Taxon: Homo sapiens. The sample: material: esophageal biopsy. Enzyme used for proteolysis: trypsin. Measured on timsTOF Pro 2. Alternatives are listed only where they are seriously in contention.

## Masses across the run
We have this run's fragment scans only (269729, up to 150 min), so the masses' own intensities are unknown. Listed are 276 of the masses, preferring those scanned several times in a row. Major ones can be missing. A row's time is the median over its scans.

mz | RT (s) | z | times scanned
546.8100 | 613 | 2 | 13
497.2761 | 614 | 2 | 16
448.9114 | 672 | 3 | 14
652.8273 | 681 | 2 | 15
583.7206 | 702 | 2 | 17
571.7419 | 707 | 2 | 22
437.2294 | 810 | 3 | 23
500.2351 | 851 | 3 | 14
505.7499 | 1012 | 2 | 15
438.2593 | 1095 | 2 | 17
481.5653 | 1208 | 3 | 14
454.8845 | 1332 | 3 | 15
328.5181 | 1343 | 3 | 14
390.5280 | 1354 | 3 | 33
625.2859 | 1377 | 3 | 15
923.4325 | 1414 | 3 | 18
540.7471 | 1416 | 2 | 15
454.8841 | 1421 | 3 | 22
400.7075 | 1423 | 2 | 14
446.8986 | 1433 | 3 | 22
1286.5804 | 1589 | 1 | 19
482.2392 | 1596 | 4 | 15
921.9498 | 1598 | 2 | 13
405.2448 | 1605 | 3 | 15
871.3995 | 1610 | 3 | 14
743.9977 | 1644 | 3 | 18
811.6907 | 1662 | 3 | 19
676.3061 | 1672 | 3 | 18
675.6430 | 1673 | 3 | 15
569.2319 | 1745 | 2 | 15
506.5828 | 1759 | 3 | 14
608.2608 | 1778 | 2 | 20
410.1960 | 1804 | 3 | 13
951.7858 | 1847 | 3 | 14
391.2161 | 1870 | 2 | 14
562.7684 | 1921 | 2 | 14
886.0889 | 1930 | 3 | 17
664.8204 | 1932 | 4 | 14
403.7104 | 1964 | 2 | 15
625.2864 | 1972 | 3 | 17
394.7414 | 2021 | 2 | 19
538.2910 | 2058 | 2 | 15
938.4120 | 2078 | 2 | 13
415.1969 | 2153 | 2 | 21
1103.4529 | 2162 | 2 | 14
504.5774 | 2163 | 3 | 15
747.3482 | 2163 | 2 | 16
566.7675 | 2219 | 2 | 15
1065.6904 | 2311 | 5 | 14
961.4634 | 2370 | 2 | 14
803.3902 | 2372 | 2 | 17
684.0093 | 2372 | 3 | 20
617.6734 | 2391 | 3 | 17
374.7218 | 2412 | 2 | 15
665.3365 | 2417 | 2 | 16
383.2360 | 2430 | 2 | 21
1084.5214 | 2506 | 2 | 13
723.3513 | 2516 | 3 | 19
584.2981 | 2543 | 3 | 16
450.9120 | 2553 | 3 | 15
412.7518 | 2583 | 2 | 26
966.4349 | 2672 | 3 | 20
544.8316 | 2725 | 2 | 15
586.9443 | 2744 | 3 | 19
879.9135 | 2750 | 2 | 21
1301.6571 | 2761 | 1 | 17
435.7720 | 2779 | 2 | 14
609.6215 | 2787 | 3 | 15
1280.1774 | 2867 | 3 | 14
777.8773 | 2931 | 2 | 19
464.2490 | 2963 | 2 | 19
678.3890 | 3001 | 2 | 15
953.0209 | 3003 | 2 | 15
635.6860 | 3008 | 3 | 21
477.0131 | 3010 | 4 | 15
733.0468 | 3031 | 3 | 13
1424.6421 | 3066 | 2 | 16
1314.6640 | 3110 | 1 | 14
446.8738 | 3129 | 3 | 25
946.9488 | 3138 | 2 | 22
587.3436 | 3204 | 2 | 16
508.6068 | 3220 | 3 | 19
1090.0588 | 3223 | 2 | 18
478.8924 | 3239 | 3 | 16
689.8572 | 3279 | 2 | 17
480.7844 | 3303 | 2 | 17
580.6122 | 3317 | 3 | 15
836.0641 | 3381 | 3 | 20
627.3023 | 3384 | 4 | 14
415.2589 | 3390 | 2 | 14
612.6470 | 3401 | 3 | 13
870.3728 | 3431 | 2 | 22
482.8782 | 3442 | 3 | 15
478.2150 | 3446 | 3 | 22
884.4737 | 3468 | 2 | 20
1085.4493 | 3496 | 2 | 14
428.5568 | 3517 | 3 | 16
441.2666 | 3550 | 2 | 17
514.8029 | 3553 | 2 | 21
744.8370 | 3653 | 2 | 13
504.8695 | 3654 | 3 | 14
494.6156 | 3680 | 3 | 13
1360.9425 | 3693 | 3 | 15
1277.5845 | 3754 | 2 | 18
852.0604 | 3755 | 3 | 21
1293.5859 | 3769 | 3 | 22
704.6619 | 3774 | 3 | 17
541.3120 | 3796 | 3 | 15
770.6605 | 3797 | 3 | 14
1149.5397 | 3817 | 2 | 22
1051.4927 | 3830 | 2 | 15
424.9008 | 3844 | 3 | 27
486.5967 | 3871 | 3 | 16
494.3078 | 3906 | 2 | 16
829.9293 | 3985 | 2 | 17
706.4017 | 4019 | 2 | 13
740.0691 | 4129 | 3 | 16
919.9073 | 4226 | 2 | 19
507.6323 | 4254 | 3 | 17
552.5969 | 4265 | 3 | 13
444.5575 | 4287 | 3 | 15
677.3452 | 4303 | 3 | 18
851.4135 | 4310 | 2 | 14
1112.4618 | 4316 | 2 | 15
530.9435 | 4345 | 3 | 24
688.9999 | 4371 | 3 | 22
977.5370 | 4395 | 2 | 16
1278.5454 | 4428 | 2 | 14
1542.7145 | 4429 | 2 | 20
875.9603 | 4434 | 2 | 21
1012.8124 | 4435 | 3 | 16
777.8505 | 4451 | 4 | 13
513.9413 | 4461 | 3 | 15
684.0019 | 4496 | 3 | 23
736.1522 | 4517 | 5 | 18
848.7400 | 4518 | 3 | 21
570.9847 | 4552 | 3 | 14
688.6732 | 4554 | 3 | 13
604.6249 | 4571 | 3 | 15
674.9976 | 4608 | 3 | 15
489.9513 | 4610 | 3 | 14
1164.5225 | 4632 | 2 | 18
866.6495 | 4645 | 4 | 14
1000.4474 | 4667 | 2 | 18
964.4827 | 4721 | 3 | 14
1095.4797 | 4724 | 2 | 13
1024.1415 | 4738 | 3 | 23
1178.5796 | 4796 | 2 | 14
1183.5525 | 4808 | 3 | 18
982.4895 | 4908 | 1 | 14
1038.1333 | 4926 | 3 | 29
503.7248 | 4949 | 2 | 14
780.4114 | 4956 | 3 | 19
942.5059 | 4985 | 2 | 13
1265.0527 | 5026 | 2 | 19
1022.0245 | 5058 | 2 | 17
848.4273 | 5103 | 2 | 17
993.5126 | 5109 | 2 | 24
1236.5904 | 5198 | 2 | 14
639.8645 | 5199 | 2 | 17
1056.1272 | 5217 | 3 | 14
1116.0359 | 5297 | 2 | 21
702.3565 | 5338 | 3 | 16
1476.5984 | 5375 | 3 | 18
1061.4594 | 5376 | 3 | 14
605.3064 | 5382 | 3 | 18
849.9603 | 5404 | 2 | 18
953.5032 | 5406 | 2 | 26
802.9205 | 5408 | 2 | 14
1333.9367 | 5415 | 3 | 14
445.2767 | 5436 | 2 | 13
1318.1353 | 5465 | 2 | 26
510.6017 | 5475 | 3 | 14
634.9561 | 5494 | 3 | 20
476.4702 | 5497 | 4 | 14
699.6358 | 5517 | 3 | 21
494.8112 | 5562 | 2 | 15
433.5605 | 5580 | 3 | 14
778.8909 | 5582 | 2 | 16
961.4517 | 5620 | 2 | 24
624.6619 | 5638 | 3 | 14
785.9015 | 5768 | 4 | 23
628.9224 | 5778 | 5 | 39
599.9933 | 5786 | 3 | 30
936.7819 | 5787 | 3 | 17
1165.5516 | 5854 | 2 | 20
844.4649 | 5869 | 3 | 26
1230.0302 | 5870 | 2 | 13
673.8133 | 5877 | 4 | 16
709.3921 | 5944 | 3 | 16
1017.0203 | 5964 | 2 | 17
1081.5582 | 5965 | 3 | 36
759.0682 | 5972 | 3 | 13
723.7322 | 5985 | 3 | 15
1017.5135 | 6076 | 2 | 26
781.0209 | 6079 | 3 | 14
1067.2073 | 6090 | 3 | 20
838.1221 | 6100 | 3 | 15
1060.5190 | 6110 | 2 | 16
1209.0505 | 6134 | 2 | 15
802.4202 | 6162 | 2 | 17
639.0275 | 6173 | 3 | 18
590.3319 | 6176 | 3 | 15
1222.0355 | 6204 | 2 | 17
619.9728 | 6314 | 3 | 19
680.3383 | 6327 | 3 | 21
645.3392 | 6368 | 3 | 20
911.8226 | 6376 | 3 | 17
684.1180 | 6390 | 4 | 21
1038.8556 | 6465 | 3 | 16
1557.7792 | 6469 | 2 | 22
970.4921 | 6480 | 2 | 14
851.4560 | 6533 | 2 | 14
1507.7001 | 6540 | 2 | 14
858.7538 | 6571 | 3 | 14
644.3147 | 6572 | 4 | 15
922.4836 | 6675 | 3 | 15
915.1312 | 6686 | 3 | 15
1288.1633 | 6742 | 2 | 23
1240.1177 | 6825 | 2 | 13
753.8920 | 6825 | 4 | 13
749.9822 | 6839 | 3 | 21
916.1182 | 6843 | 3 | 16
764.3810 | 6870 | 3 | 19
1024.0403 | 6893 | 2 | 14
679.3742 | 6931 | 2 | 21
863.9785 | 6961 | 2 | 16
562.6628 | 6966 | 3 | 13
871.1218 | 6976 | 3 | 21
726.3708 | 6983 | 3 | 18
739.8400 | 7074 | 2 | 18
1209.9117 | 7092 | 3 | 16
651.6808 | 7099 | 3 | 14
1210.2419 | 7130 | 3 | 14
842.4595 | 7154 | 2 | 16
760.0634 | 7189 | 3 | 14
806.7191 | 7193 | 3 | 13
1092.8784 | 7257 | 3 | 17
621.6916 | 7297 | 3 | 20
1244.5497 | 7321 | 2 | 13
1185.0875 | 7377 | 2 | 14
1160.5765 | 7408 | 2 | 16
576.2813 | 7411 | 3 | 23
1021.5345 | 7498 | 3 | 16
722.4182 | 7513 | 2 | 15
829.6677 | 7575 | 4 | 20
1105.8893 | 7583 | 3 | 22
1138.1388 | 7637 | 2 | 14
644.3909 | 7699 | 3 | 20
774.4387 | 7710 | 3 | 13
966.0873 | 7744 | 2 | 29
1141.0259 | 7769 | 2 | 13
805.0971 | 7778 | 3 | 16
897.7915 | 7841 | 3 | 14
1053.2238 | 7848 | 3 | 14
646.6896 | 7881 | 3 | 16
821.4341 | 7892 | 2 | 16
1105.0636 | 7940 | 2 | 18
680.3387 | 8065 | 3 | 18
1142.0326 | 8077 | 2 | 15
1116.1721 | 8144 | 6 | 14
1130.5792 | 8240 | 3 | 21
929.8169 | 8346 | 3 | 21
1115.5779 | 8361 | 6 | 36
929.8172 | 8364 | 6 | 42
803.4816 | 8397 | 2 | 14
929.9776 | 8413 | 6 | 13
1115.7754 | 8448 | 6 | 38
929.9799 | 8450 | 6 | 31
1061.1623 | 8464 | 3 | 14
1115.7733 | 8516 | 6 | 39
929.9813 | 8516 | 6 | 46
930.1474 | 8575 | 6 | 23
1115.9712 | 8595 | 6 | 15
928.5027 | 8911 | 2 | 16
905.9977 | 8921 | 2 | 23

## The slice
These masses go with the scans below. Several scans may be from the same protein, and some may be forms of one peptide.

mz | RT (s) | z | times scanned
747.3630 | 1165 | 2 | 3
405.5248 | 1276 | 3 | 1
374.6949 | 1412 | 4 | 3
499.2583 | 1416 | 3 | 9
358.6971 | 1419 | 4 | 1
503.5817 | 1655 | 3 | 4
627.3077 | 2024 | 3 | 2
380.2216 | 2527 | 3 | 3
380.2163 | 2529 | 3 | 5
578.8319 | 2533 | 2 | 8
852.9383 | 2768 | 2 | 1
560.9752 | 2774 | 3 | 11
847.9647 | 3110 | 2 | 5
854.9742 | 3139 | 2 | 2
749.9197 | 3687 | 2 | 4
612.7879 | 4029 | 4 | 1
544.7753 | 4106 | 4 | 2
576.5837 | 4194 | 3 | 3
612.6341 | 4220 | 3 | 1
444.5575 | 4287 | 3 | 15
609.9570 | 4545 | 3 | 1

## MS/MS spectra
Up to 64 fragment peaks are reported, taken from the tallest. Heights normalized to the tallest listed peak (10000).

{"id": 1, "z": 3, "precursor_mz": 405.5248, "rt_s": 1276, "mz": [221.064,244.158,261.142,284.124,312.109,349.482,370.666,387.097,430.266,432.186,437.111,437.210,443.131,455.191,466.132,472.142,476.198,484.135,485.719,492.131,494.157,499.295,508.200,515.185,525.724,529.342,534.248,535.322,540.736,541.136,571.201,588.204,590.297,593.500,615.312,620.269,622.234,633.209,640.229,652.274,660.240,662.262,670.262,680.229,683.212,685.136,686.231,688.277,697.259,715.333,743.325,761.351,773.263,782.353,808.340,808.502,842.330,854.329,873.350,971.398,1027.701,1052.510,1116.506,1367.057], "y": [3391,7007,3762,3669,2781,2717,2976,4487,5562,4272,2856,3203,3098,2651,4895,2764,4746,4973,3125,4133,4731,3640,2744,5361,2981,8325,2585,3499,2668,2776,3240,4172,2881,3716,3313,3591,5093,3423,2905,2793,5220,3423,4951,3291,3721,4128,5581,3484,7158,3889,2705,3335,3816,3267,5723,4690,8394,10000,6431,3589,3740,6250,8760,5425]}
Matched peaks: none made
Suggested sequence: no peptide assigned

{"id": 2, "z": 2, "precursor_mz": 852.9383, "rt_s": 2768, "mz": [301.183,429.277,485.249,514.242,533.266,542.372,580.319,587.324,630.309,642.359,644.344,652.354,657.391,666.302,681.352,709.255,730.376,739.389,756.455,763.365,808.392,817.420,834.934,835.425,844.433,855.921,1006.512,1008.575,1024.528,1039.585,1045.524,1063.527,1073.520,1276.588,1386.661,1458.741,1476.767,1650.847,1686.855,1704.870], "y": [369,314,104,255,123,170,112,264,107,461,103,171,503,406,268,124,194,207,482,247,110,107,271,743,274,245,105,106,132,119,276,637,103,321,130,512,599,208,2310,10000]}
Matched peaks: 301.183 is y3+; 429.277 is y4+; 542.372 is y5+; 657.391 is y6+; 756.455 is y7+; 1006.512 is y9+; 1063.527 is y10+; 1476.767 is y14+; 514.242 is b5+; 1276.588 is b12+; 1045.524 is y10-H2O+; 587.324 is y11-H2O++; 644.344 is y12-NH3++; 1458.741 is y14-H2O+; 730.376 is y14-NH3++; 681.352 is b7-H2O+; 1386.661 is b13-H2O+; 844.433 is parent-NH3++; 1704.870 is parent+
Suggested sequence: VEGDLKGPEVDIKGPK with an aluminium ion in place of three protons (+23.958 Da) (unlocalised) (confidence 45%) / VEGDLKGPEVDLKGPK + an aluminium ion in place of three protons (+23.958 Da) (site open) (confidence 45%)
These differ only by I and L, which have the same mass.

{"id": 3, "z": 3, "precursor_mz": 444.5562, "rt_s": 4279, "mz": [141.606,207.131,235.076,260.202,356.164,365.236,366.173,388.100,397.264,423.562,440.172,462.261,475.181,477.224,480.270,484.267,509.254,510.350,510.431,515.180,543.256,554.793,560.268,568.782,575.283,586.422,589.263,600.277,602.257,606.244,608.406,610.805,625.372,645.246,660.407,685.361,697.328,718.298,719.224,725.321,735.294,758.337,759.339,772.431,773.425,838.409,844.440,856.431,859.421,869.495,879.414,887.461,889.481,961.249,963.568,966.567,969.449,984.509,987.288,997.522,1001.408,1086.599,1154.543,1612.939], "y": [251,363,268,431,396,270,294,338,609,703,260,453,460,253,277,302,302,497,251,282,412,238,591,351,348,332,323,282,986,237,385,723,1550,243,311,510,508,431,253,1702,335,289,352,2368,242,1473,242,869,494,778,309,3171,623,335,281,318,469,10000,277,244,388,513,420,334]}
Matched peaks: 260.202 is y2+; 510.350 is y4+; 625.372 is y5+; 772.431 is y6+; 887.461 is y7+; 984.509 is y8+; 758.337 is b7-CH4SO+; 235.076 is SM[Oxidation] internal; 475.181 is PDFD internal
Suggested sequence: ISM[Oxidation]PDFDLHLK (confidence 99%)

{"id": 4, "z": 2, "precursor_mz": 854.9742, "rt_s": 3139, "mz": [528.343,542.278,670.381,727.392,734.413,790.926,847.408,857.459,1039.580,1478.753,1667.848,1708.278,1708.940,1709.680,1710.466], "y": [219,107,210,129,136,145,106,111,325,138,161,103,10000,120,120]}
Matched peaks: 528.343 is y5+; 1039.580 is y10+; 542.278 is b5+; 670.381 is b6+; 727.392 is b7+; 1708.940 is parent+
Suggested sequence: LEGELKGPELDVKGPK (confidence 90%)

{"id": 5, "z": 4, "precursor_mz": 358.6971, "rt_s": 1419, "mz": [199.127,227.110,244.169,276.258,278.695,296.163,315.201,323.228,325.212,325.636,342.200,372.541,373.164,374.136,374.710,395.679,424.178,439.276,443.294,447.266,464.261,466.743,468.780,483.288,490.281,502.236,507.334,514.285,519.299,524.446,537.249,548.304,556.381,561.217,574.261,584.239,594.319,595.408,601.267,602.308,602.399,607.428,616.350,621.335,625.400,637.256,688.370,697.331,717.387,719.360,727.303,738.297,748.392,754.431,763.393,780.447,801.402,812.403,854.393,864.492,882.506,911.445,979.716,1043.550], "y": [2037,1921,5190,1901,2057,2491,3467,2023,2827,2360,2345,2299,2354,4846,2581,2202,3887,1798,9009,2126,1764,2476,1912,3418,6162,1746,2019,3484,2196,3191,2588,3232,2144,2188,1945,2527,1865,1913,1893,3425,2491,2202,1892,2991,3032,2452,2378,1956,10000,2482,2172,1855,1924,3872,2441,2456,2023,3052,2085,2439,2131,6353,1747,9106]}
Matched peaks: 244.169 is y2+; 315.201 is y3+; 443.294 is y4+; 556.381 is y5+; 278.695 is y5++; 1043.550 is y9+; 882.506 is y8-CH4SO+; 373.164 is b6-NH3++
Suggested sequence: LKM[Oxidation]PEM[Oxidation]NIKAPK (confidence 90%)

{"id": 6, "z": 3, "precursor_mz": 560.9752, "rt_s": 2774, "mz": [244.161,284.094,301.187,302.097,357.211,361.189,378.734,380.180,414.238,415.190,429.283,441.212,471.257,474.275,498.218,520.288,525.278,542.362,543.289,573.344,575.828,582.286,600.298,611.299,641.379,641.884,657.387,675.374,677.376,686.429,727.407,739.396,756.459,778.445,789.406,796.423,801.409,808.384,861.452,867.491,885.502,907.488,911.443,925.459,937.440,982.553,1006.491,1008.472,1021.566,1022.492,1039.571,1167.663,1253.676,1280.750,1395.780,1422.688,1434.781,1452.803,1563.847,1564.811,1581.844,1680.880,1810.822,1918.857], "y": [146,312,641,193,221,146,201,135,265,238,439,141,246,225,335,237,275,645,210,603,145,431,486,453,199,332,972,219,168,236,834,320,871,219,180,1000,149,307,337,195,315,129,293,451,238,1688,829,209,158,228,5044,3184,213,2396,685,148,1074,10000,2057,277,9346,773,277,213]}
Matched peaks: 244.161 is y2+; 301.187 is y3+; 429.283 is y4+; 542.362 is y5+; 657.387 is y6+; 756.459 is y7+; 378.734 is y7++; 885.502 is y8+; 982.553 is y9+; 1039.571 is y10+; 520.288 is y10++; 1167.663 is y11+; 1280.750 is y12+; 1395.780 is y13+; 1452.803 is y14+; 1581.844 is y15+; 796.423 is b8+; 925.459 is b9+; 867.491 is y8-H2O+; 1021.566 is y10-H2O+; 575.828 is y11-NH3++; 1434.781 is y14-H2O+; 1563.847 is y15-H2O+; 1564.811 is y15-NH3+; 302.097 is EGD internal; 357.211 is DLK internal
Suggested sequence: VEGDLKGPEVDIKGPK (confidence 50%) / VEGDLKGPEVDLKGPK (confidence 50%)
These differ only by I and L, which have the same mass.

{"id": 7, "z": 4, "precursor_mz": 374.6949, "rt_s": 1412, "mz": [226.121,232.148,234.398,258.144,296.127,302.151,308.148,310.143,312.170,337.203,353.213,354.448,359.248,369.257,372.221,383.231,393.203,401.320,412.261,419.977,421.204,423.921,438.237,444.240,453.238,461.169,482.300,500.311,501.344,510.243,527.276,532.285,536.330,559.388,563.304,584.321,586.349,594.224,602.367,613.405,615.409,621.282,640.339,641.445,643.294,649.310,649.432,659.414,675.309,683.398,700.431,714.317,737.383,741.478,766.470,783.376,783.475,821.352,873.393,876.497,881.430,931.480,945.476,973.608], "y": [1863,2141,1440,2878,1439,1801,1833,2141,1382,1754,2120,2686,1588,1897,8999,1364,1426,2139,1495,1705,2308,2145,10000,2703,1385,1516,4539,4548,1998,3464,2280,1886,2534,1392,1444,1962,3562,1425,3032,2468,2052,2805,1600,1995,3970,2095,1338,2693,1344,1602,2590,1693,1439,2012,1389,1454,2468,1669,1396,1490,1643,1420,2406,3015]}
Matched peaks: 372.221 is y3+; 500.311 is y4+; 613.405 is y5+; 700.431 is y6+; 649.310 is b5+; 258.144 is y2-NH3+; 683.398 is y6-NH3+
Suggested sequence: FKM[Oxidation]PEM[Oxidation]SIKPQK (confidence 90%)

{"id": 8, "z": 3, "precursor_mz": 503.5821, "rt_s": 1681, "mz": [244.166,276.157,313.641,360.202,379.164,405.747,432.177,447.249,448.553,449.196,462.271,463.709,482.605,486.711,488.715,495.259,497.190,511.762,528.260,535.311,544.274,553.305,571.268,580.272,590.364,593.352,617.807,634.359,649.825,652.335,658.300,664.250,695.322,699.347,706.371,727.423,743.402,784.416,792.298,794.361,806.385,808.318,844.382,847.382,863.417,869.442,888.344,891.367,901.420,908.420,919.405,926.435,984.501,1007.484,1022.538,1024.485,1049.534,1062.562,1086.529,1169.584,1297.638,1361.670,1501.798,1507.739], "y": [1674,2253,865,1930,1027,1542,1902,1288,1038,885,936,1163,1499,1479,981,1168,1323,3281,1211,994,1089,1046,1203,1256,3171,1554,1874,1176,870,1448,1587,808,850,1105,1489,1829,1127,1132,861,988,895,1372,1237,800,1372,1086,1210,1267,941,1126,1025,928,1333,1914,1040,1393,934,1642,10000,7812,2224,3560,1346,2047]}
Matched peaks: 244.166 is y2+; 590.364 is y5+; 727.423 is y6+; 1086.529 is y9+; 1361.670 is y11+; 1022.538 is y9-CH4SO+
Suggested sequence: FKM[Oxidation]PDM[Oxidation]HFKAPK (confidence 90%)

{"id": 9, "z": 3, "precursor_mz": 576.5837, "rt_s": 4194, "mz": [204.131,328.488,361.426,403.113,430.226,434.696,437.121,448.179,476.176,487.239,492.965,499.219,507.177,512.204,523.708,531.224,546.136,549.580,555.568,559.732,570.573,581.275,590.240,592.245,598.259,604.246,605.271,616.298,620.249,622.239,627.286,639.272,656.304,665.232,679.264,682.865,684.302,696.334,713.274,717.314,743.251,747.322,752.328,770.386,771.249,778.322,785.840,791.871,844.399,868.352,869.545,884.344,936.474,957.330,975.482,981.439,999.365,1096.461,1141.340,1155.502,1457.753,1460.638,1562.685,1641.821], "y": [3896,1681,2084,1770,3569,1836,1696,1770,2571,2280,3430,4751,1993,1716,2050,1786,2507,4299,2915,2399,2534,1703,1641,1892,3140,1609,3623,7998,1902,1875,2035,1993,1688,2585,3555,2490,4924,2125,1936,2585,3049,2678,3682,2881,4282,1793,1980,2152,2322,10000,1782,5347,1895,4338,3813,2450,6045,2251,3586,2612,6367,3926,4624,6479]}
Matched peaks: 204.131 is y2+; 430.226 is y4+; 487.239 is y5+; 616.298 is y6+; 844.399 is y8+; 1096.461 is y10+; 476.176 is b4+; 771.249 is b7+; 884.344 is b8+; 999.365 is b9+; 1562.685 is y15-H2O+; 448.179 is a4+; 743.251 is a7+; 570.573 is parent-H2O+++
Suggested sequence: M[Oxidation]DVNVGDIDIEGPEGK and an aluminium ion in place of three protons (+23.958 Da), position not fixed by the fragments (confidence 90%)

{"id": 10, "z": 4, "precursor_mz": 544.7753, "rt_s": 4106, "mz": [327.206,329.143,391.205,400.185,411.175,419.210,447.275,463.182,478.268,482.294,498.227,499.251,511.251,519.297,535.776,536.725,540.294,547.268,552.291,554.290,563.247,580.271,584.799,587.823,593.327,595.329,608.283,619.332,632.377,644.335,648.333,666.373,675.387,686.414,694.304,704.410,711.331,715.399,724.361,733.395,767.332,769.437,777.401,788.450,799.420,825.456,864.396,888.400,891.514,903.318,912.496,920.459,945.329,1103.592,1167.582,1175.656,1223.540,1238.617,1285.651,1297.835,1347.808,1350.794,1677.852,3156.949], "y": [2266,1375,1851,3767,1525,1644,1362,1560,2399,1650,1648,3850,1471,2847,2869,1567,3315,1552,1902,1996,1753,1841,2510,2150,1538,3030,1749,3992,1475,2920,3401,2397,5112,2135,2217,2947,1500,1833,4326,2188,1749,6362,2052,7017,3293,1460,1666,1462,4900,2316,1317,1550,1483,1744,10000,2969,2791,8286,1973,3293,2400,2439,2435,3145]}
Matched peaks: 391.205 is y3+; 519.297 is y4+; 632.377 is y5+; 769.437 is y6+; 478.268 is y7++; 535.776 is y8++; 1167.582 is y9+; 1238.617 is y10+; 733.395 is y12++; 1677.852 is y14+; 499.251 is b5+; 711.331 is b7+; 891.514 is y7-CH4SO+; 694.304 is b7-NH3+; 920.459 is b9-H2O+; 329.143 is DVN internal; 400.185 is DVNA internal; 511.251 is PDVQA internal; 777.401 is PDWHLK internal
Suggested sequence: VDVNAPDVQAPDWHLKM[Oxidation]PK (confidence 99%)

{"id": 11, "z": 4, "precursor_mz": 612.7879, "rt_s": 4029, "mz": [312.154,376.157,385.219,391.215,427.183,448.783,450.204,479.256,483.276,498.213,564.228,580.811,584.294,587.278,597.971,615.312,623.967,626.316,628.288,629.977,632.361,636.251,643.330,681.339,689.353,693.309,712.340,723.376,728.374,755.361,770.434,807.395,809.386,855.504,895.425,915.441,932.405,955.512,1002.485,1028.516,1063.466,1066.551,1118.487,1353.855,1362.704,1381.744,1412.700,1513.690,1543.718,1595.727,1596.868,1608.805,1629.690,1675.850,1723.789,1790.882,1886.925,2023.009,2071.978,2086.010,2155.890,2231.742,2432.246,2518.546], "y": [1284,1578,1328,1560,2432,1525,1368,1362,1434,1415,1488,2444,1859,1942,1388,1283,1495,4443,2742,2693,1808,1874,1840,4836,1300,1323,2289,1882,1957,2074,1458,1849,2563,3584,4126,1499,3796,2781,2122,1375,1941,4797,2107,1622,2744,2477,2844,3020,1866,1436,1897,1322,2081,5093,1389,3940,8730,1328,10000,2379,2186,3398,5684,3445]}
Matched peaks: 385.219 is y6++; 955.512 is y7+; 584.294 is y9++; 681.339 is y11++; 895.425 is y15++; 1886.925 is y16+; 376.157 is b3+; 312.154 is b3-CH4SO+; 427.183 is b4-CH4SO+; 498.213 is b5-CH4SO+
Suggested sequence: M[Oxidation]DIDAPDVDVHGPDWHLKM[Oxidation]PK (confidence 90%)

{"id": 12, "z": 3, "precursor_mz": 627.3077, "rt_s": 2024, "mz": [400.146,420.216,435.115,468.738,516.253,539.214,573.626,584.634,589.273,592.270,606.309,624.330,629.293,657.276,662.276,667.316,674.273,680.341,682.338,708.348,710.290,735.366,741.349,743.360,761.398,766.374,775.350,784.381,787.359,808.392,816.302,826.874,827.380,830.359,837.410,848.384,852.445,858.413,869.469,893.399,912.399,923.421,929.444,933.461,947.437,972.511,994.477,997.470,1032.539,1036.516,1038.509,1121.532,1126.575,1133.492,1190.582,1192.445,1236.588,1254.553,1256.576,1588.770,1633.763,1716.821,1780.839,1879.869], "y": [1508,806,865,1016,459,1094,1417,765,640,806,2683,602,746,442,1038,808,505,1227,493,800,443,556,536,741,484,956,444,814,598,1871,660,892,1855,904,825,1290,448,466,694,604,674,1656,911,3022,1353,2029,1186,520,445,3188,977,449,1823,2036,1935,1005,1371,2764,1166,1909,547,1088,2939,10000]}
Matched peaks: 933.461 is y8+; 1032.539 is y9+; 826.874 is y15++; 1780.839 is y16+; 662.276 is b6+; 848.384 is b8+; 947.437 is b9+; 869.469 is y8-CH4SO+; 784.381 is b8-CH4SO+; 830.359 is b8-H2O+; 929.444 is b9-H2O+; 858.413 is b16-H2O++
Suggested sequence: VKGDM[Oxidation]DVSVPKVEGEM[Oxidation]K (confidence 90%)

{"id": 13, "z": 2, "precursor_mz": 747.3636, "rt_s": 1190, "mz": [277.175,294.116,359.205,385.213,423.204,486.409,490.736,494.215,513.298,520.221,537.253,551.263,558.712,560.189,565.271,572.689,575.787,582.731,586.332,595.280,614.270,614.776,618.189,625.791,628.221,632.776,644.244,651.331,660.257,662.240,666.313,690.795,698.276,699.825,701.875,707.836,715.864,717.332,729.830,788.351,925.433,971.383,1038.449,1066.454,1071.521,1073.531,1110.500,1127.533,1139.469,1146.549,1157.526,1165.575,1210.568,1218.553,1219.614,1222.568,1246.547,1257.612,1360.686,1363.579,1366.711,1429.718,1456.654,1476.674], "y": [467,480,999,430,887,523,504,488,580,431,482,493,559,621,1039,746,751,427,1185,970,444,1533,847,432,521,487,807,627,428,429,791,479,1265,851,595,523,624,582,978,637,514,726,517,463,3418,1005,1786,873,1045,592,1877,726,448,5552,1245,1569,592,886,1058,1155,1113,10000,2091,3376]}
Matched peaks: 385.213 is y3+; 1071.521 is y9+; 1218.553 is y10+; 423.204 is b3+; 359.205 is b3-CH4SO+; 1146.549 is b10-CH4SO+
Suggested sequence: FKM[Oxidation]PSM[Oxidation]NIQTHK (confidence 90%)

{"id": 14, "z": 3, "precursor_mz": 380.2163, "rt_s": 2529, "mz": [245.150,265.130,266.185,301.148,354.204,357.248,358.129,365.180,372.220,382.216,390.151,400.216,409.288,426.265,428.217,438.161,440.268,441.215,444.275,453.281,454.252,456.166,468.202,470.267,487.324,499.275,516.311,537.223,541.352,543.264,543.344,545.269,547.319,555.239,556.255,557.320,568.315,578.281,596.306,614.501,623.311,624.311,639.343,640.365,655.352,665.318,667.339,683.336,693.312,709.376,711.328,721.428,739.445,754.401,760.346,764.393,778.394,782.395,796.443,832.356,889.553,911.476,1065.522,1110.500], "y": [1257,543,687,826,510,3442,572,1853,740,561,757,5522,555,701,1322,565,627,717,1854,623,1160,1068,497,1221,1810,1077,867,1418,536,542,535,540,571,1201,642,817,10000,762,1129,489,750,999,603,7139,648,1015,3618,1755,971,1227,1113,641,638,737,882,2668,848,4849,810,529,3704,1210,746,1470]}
Matched peaks: 357.248 is y3+; 444.275 is y4+; 543.344 is y5+; 640.365 is y6+; 739.445 is y7+; 911.476 is y9+; 400.216 is b4+; 499.275 is b5+; 596.306 is b6+; 782.395 is b8+; 426.265 is y4-H2O+; 721.428 is y7-H2O+; 382.216 is b4-H2O+; 578.281 is b6-H2O+; 764.393 is b8-H2O+; 372.220 is a4+; 754.401 is a8+; 301.148 is KGD internal
Suggested sequence: VKGDVD[Dehydrated]VSLPK (confidence 90%)

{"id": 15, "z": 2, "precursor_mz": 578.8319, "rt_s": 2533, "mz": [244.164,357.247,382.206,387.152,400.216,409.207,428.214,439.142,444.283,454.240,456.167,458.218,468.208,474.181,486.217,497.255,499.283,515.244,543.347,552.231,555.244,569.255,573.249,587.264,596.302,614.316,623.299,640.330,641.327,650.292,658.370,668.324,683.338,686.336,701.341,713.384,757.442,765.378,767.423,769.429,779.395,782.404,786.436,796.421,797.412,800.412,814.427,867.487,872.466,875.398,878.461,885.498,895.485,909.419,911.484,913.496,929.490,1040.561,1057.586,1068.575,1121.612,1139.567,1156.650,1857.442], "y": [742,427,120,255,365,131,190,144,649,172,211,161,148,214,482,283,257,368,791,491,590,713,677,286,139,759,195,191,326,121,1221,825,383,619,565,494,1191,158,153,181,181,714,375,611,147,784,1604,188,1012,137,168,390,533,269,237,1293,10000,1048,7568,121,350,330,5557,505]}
Relative to scan 14, the neutral mass is about 18.02 Da heavier. Shared peaks include scan 14's b4+, b5+, y3+, y4+ and y5+. Shifted by that mass: scan 14's b6+ to 614.316, b8+ to 800.412, y9+ to 929.490.
Matched peaks: 244.164 is y2+; 357.247 is y3+; 444.283 is y4+; 543.347 is y5+; 658.370 is y6+; 757.442 is y7+; 872.466 is y8+; 929.490 is y9+; 1057.586 is y10+; 400.216 is b4+; 499.283 is b5+; 614.316 is b6+; 713.384 is b7+; 800.412 is b8+; 913.496 is b9+; 911.484 is y9-H2O+; 1040.561 is y10-NH3+; 382.206 is b4-H2O+; 596.302 is b6-H2O+; 782.404 is b8-H2O+; 895.485 is b9-H2O+; 885.498 is a9+; 1156.650 is parent+; 387.152 is GDVD internal
Suggested sequence: VKGDVDVSLPK (confidence 99%)

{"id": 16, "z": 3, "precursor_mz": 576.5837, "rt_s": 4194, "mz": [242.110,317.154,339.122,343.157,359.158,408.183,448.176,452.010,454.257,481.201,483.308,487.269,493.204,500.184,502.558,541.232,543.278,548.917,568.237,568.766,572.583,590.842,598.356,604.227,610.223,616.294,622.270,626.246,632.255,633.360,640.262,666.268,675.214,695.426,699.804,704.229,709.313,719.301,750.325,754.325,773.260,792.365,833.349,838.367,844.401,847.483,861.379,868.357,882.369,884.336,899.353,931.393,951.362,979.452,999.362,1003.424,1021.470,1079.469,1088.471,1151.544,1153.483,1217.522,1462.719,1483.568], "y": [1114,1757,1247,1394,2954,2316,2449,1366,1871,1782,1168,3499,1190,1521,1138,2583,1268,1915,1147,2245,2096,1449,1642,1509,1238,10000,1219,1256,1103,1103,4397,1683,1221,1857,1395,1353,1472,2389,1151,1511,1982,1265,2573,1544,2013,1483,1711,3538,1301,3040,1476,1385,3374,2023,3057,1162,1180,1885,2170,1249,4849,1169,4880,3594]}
Matched peaks: 616.294 is y6+; 844.401 is y8+; 1153.483 is y11+; 884.336 is b8+; 999.362 is b9+
Suggested sequence: M[Oxidation]DVNVGDIDIEGPEGK with an aluminium ion in place of three protons (+23.958 Da); the site is not settled (confidence 25%) / none of these (confidence 75%)

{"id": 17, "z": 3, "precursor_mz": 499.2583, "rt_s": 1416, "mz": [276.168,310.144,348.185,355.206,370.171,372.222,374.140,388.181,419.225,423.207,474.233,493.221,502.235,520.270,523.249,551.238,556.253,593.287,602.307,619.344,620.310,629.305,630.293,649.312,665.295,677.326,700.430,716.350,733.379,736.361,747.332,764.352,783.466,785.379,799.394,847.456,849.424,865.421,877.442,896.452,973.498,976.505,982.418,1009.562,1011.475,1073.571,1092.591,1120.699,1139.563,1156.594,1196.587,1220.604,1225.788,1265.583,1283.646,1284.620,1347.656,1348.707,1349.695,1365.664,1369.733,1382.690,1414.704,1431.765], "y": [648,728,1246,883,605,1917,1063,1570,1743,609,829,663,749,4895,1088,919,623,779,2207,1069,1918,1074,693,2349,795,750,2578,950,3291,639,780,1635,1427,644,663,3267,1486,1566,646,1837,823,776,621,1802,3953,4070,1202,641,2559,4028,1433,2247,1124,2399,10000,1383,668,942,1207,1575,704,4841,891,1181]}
Matched peaks: none made
Suggested sequence: no confident match

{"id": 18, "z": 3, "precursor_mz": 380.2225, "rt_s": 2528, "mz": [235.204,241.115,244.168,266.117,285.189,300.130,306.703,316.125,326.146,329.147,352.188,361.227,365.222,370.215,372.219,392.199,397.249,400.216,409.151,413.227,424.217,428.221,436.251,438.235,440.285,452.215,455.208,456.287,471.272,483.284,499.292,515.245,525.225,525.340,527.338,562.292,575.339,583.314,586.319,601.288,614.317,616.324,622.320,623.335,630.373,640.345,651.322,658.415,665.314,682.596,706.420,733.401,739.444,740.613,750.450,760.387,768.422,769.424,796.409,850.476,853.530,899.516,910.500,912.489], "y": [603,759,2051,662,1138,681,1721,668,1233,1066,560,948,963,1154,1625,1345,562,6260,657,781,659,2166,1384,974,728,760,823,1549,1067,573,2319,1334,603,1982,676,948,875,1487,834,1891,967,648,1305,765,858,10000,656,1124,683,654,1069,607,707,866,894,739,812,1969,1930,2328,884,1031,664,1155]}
Against scan 15, the neutral mass is about 18.00 Da lighter. The peaks in common include that scan's b4+, b5+, b6+ and y2+. Moved by the same mass: scan 15's y5+ to 525.340, y7+ to 739.444.
Matched peaks: 244.168 is y2+; 525.340 is y5+; 739.444 is y7+; 370.215 is y7++; 285.189 is b3+; 400.216 is b4+; 499.292 is b5+; 614.317 is b6+; 623.335 is y6-NH3+; 586.319 is a6+
Suggested sequence: VKGDVDVS[Dehydrated]LPK (confidence 75%) / none of these (confidence 25%)

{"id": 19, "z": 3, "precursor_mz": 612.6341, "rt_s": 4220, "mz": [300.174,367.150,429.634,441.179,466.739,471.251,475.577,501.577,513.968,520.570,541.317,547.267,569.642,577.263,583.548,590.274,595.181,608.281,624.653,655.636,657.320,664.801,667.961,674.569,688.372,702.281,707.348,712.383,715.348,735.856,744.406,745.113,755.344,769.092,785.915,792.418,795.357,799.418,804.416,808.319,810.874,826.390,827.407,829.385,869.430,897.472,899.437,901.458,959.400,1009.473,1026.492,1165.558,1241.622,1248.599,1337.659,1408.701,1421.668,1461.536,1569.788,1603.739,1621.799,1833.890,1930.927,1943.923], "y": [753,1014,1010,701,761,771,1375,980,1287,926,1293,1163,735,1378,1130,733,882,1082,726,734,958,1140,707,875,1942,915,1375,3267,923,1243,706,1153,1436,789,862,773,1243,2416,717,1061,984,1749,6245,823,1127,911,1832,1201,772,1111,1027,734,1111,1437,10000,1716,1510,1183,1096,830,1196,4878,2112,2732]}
Matched peaks: 827.407 is y6+; 1026.492 is y8+; 1337.659 is y11+; 1408.701 is y12+; 1621.799 is y14+; 1009.473 is y8-NH3+
Suggested sequence: VDVNAPDVQAPDW[Dioxidation]HLK (confidence 35%) / none of these (confidence 65%)

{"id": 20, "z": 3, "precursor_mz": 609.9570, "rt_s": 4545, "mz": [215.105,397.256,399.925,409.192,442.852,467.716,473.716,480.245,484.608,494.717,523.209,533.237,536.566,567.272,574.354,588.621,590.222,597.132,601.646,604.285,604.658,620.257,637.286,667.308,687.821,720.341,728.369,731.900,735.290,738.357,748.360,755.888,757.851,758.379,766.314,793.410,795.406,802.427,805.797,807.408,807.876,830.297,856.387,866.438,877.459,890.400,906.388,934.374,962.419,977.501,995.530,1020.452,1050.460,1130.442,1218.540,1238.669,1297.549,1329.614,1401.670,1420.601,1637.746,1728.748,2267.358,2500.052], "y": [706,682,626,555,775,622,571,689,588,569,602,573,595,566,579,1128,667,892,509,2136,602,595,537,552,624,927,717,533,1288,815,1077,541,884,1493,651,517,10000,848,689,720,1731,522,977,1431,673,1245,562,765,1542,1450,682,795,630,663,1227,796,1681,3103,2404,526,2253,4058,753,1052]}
Matched peaks: none made
Suggested sequence: unknown

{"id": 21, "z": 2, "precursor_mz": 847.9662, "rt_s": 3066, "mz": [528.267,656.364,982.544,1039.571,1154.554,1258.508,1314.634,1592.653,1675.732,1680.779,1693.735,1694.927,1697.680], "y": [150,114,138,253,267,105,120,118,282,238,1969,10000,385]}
Matched peaks: none made
Suggested sequence: none found

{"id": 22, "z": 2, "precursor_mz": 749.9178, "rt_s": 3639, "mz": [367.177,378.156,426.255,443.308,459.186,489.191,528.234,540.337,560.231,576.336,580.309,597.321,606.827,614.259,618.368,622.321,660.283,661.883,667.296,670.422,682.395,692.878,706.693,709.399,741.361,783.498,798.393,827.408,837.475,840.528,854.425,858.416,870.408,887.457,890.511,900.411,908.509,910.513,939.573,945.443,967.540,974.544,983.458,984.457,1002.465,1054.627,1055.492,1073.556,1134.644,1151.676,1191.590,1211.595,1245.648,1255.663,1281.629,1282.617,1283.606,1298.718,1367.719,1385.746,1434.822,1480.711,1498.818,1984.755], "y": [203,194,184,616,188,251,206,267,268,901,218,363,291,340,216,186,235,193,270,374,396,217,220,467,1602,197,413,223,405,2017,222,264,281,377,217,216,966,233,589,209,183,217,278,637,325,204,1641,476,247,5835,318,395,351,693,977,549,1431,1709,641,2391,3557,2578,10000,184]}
Matched peaks: 670.422 is y6+; 783.498 is y7+; 840.528 is y8+; 1054.627 is y10+; 1151.676 is y11+; 576.336 is y11++; 1298.718 is y12+; 1385.746 is y13+; 560.231 is b5+; 1255.663 is b12+; 1134.644 is y11-NH3+; 1367.719 is y13-H2O+; 1498.818 is parent+; 459.186 is M[Oxidation]PDV internal
Suggested sequence: ISM[Oxidation]PDVGLNLKAPK (confidence 99%)

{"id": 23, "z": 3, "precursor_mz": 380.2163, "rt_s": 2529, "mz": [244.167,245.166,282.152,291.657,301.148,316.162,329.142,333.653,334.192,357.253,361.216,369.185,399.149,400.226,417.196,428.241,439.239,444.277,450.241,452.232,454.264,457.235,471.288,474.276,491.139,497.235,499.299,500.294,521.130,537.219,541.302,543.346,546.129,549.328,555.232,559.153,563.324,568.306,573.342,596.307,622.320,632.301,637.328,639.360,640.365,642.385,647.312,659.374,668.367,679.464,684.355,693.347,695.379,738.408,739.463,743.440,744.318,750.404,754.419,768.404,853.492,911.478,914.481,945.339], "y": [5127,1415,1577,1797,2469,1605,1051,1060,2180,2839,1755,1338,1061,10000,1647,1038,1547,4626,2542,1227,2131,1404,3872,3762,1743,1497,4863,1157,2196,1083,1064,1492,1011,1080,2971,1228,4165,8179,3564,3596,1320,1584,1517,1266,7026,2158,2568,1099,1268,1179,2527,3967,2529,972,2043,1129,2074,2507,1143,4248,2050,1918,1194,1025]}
The same precursor as scan 14 and at about the same time. Recurring here: that scan's b4+, b6+, y3+, y4+, y5+, y6+ and y9+.
Matched peaks: 244.167 is y2+; 357.253 is y3+; 444.277 is y4+; 543.346 is y5+; 640.365 is y6+; 911.478 is y9+; 400.226 is b4+; 499.299 is b5+; 596.307 is b6+; 695.379 is b7+; 361.216 is y7-H2O++; 439.239 is b9-H2O++
Suggested sequence: VKGDVD[Dehydrated]VSLPK (confidence 90%)

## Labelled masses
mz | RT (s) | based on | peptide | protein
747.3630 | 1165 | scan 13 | FKM[Oxidation]PSM[Oxidation]NIQTHK | AHNAK
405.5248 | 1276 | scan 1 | not assigned | -
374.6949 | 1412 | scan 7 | FKM[Oxidation]PEM[Oxidation]SIKPQK | AHNAK
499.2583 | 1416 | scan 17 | not assigned | -
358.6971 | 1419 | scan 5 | LKM[Oxidation]PEM[Oxidation]NIKAPK | AHNAK
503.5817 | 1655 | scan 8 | FKM[Oxidation]PDM[Oxidation]HFKAPK | AHNAK
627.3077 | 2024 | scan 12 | VKGDM[Oxidation]DVSVPKVEGEM[Oxidation]K | AHNAK
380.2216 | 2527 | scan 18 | VKGDVDVS[Dehydrated]LPK (uncertain) | AHNAK, if the peptide is right
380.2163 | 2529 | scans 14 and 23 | VKGDVD[Dehydrated]VSLPK | AHNAK
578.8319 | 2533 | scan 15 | VKGDVDVSLPK | AHNAK
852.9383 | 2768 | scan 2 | VEGDLKGPEVDIKGPK with an aluminium ion in place of three protons (+23.958 Da) (unlocalised) (I or L uncertain) | AHNAK
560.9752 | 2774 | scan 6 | VEGDLKGPEVDIKGPK (I or L uncertain) | AHNAK
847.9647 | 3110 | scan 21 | not assigned | -
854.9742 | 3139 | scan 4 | LEGELKGPELDVKGPK | AHNAK
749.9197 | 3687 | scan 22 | ISM[Oxidation]PDVGLNLKAPK | AHNAK
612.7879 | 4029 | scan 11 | M[Oxidation]DIDAPDVDVHGPDWHLKM[Oxidation]PK | AHNAK
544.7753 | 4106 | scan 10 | VDVNAPDVQAPDWHLKM[Oxidation]PK | AHNAK
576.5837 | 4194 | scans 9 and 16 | M[Oxidation]DVNVGDIDIEGPEGK and an aluminium ion in place of three protons (+23.958 Da), position not fixed by the fragments | AHNAK
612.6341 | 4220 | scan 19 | VDVNAPDVQAPDW[Dioxidation]HLK (only a guess) | AHNAK, if the peptide is right
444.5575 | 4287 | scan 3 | ISM[Oxidation]PDFDLHLK | AHNAK
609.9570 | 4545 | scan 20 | not assigned | -

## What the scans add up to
- Scans 2, 3, 4, 5, 6, 7, 8, 9, 10, 11, 12, 13, 14, 15, 22 and 23: 13 peptides of Neuroblast differentiation-associated protein AHNAK (AHNAK, Q09666). These scans cover residues 1439-1450, 1567-1592, 1620-1635, 1667-1683, 1910-1921, 2030-2050, 2131-2141, 2337-2352, 2494-2512, 2567-2589 and 2604-2619 of its 5890 residues. Scans 16, 18 and 19 may belong here too.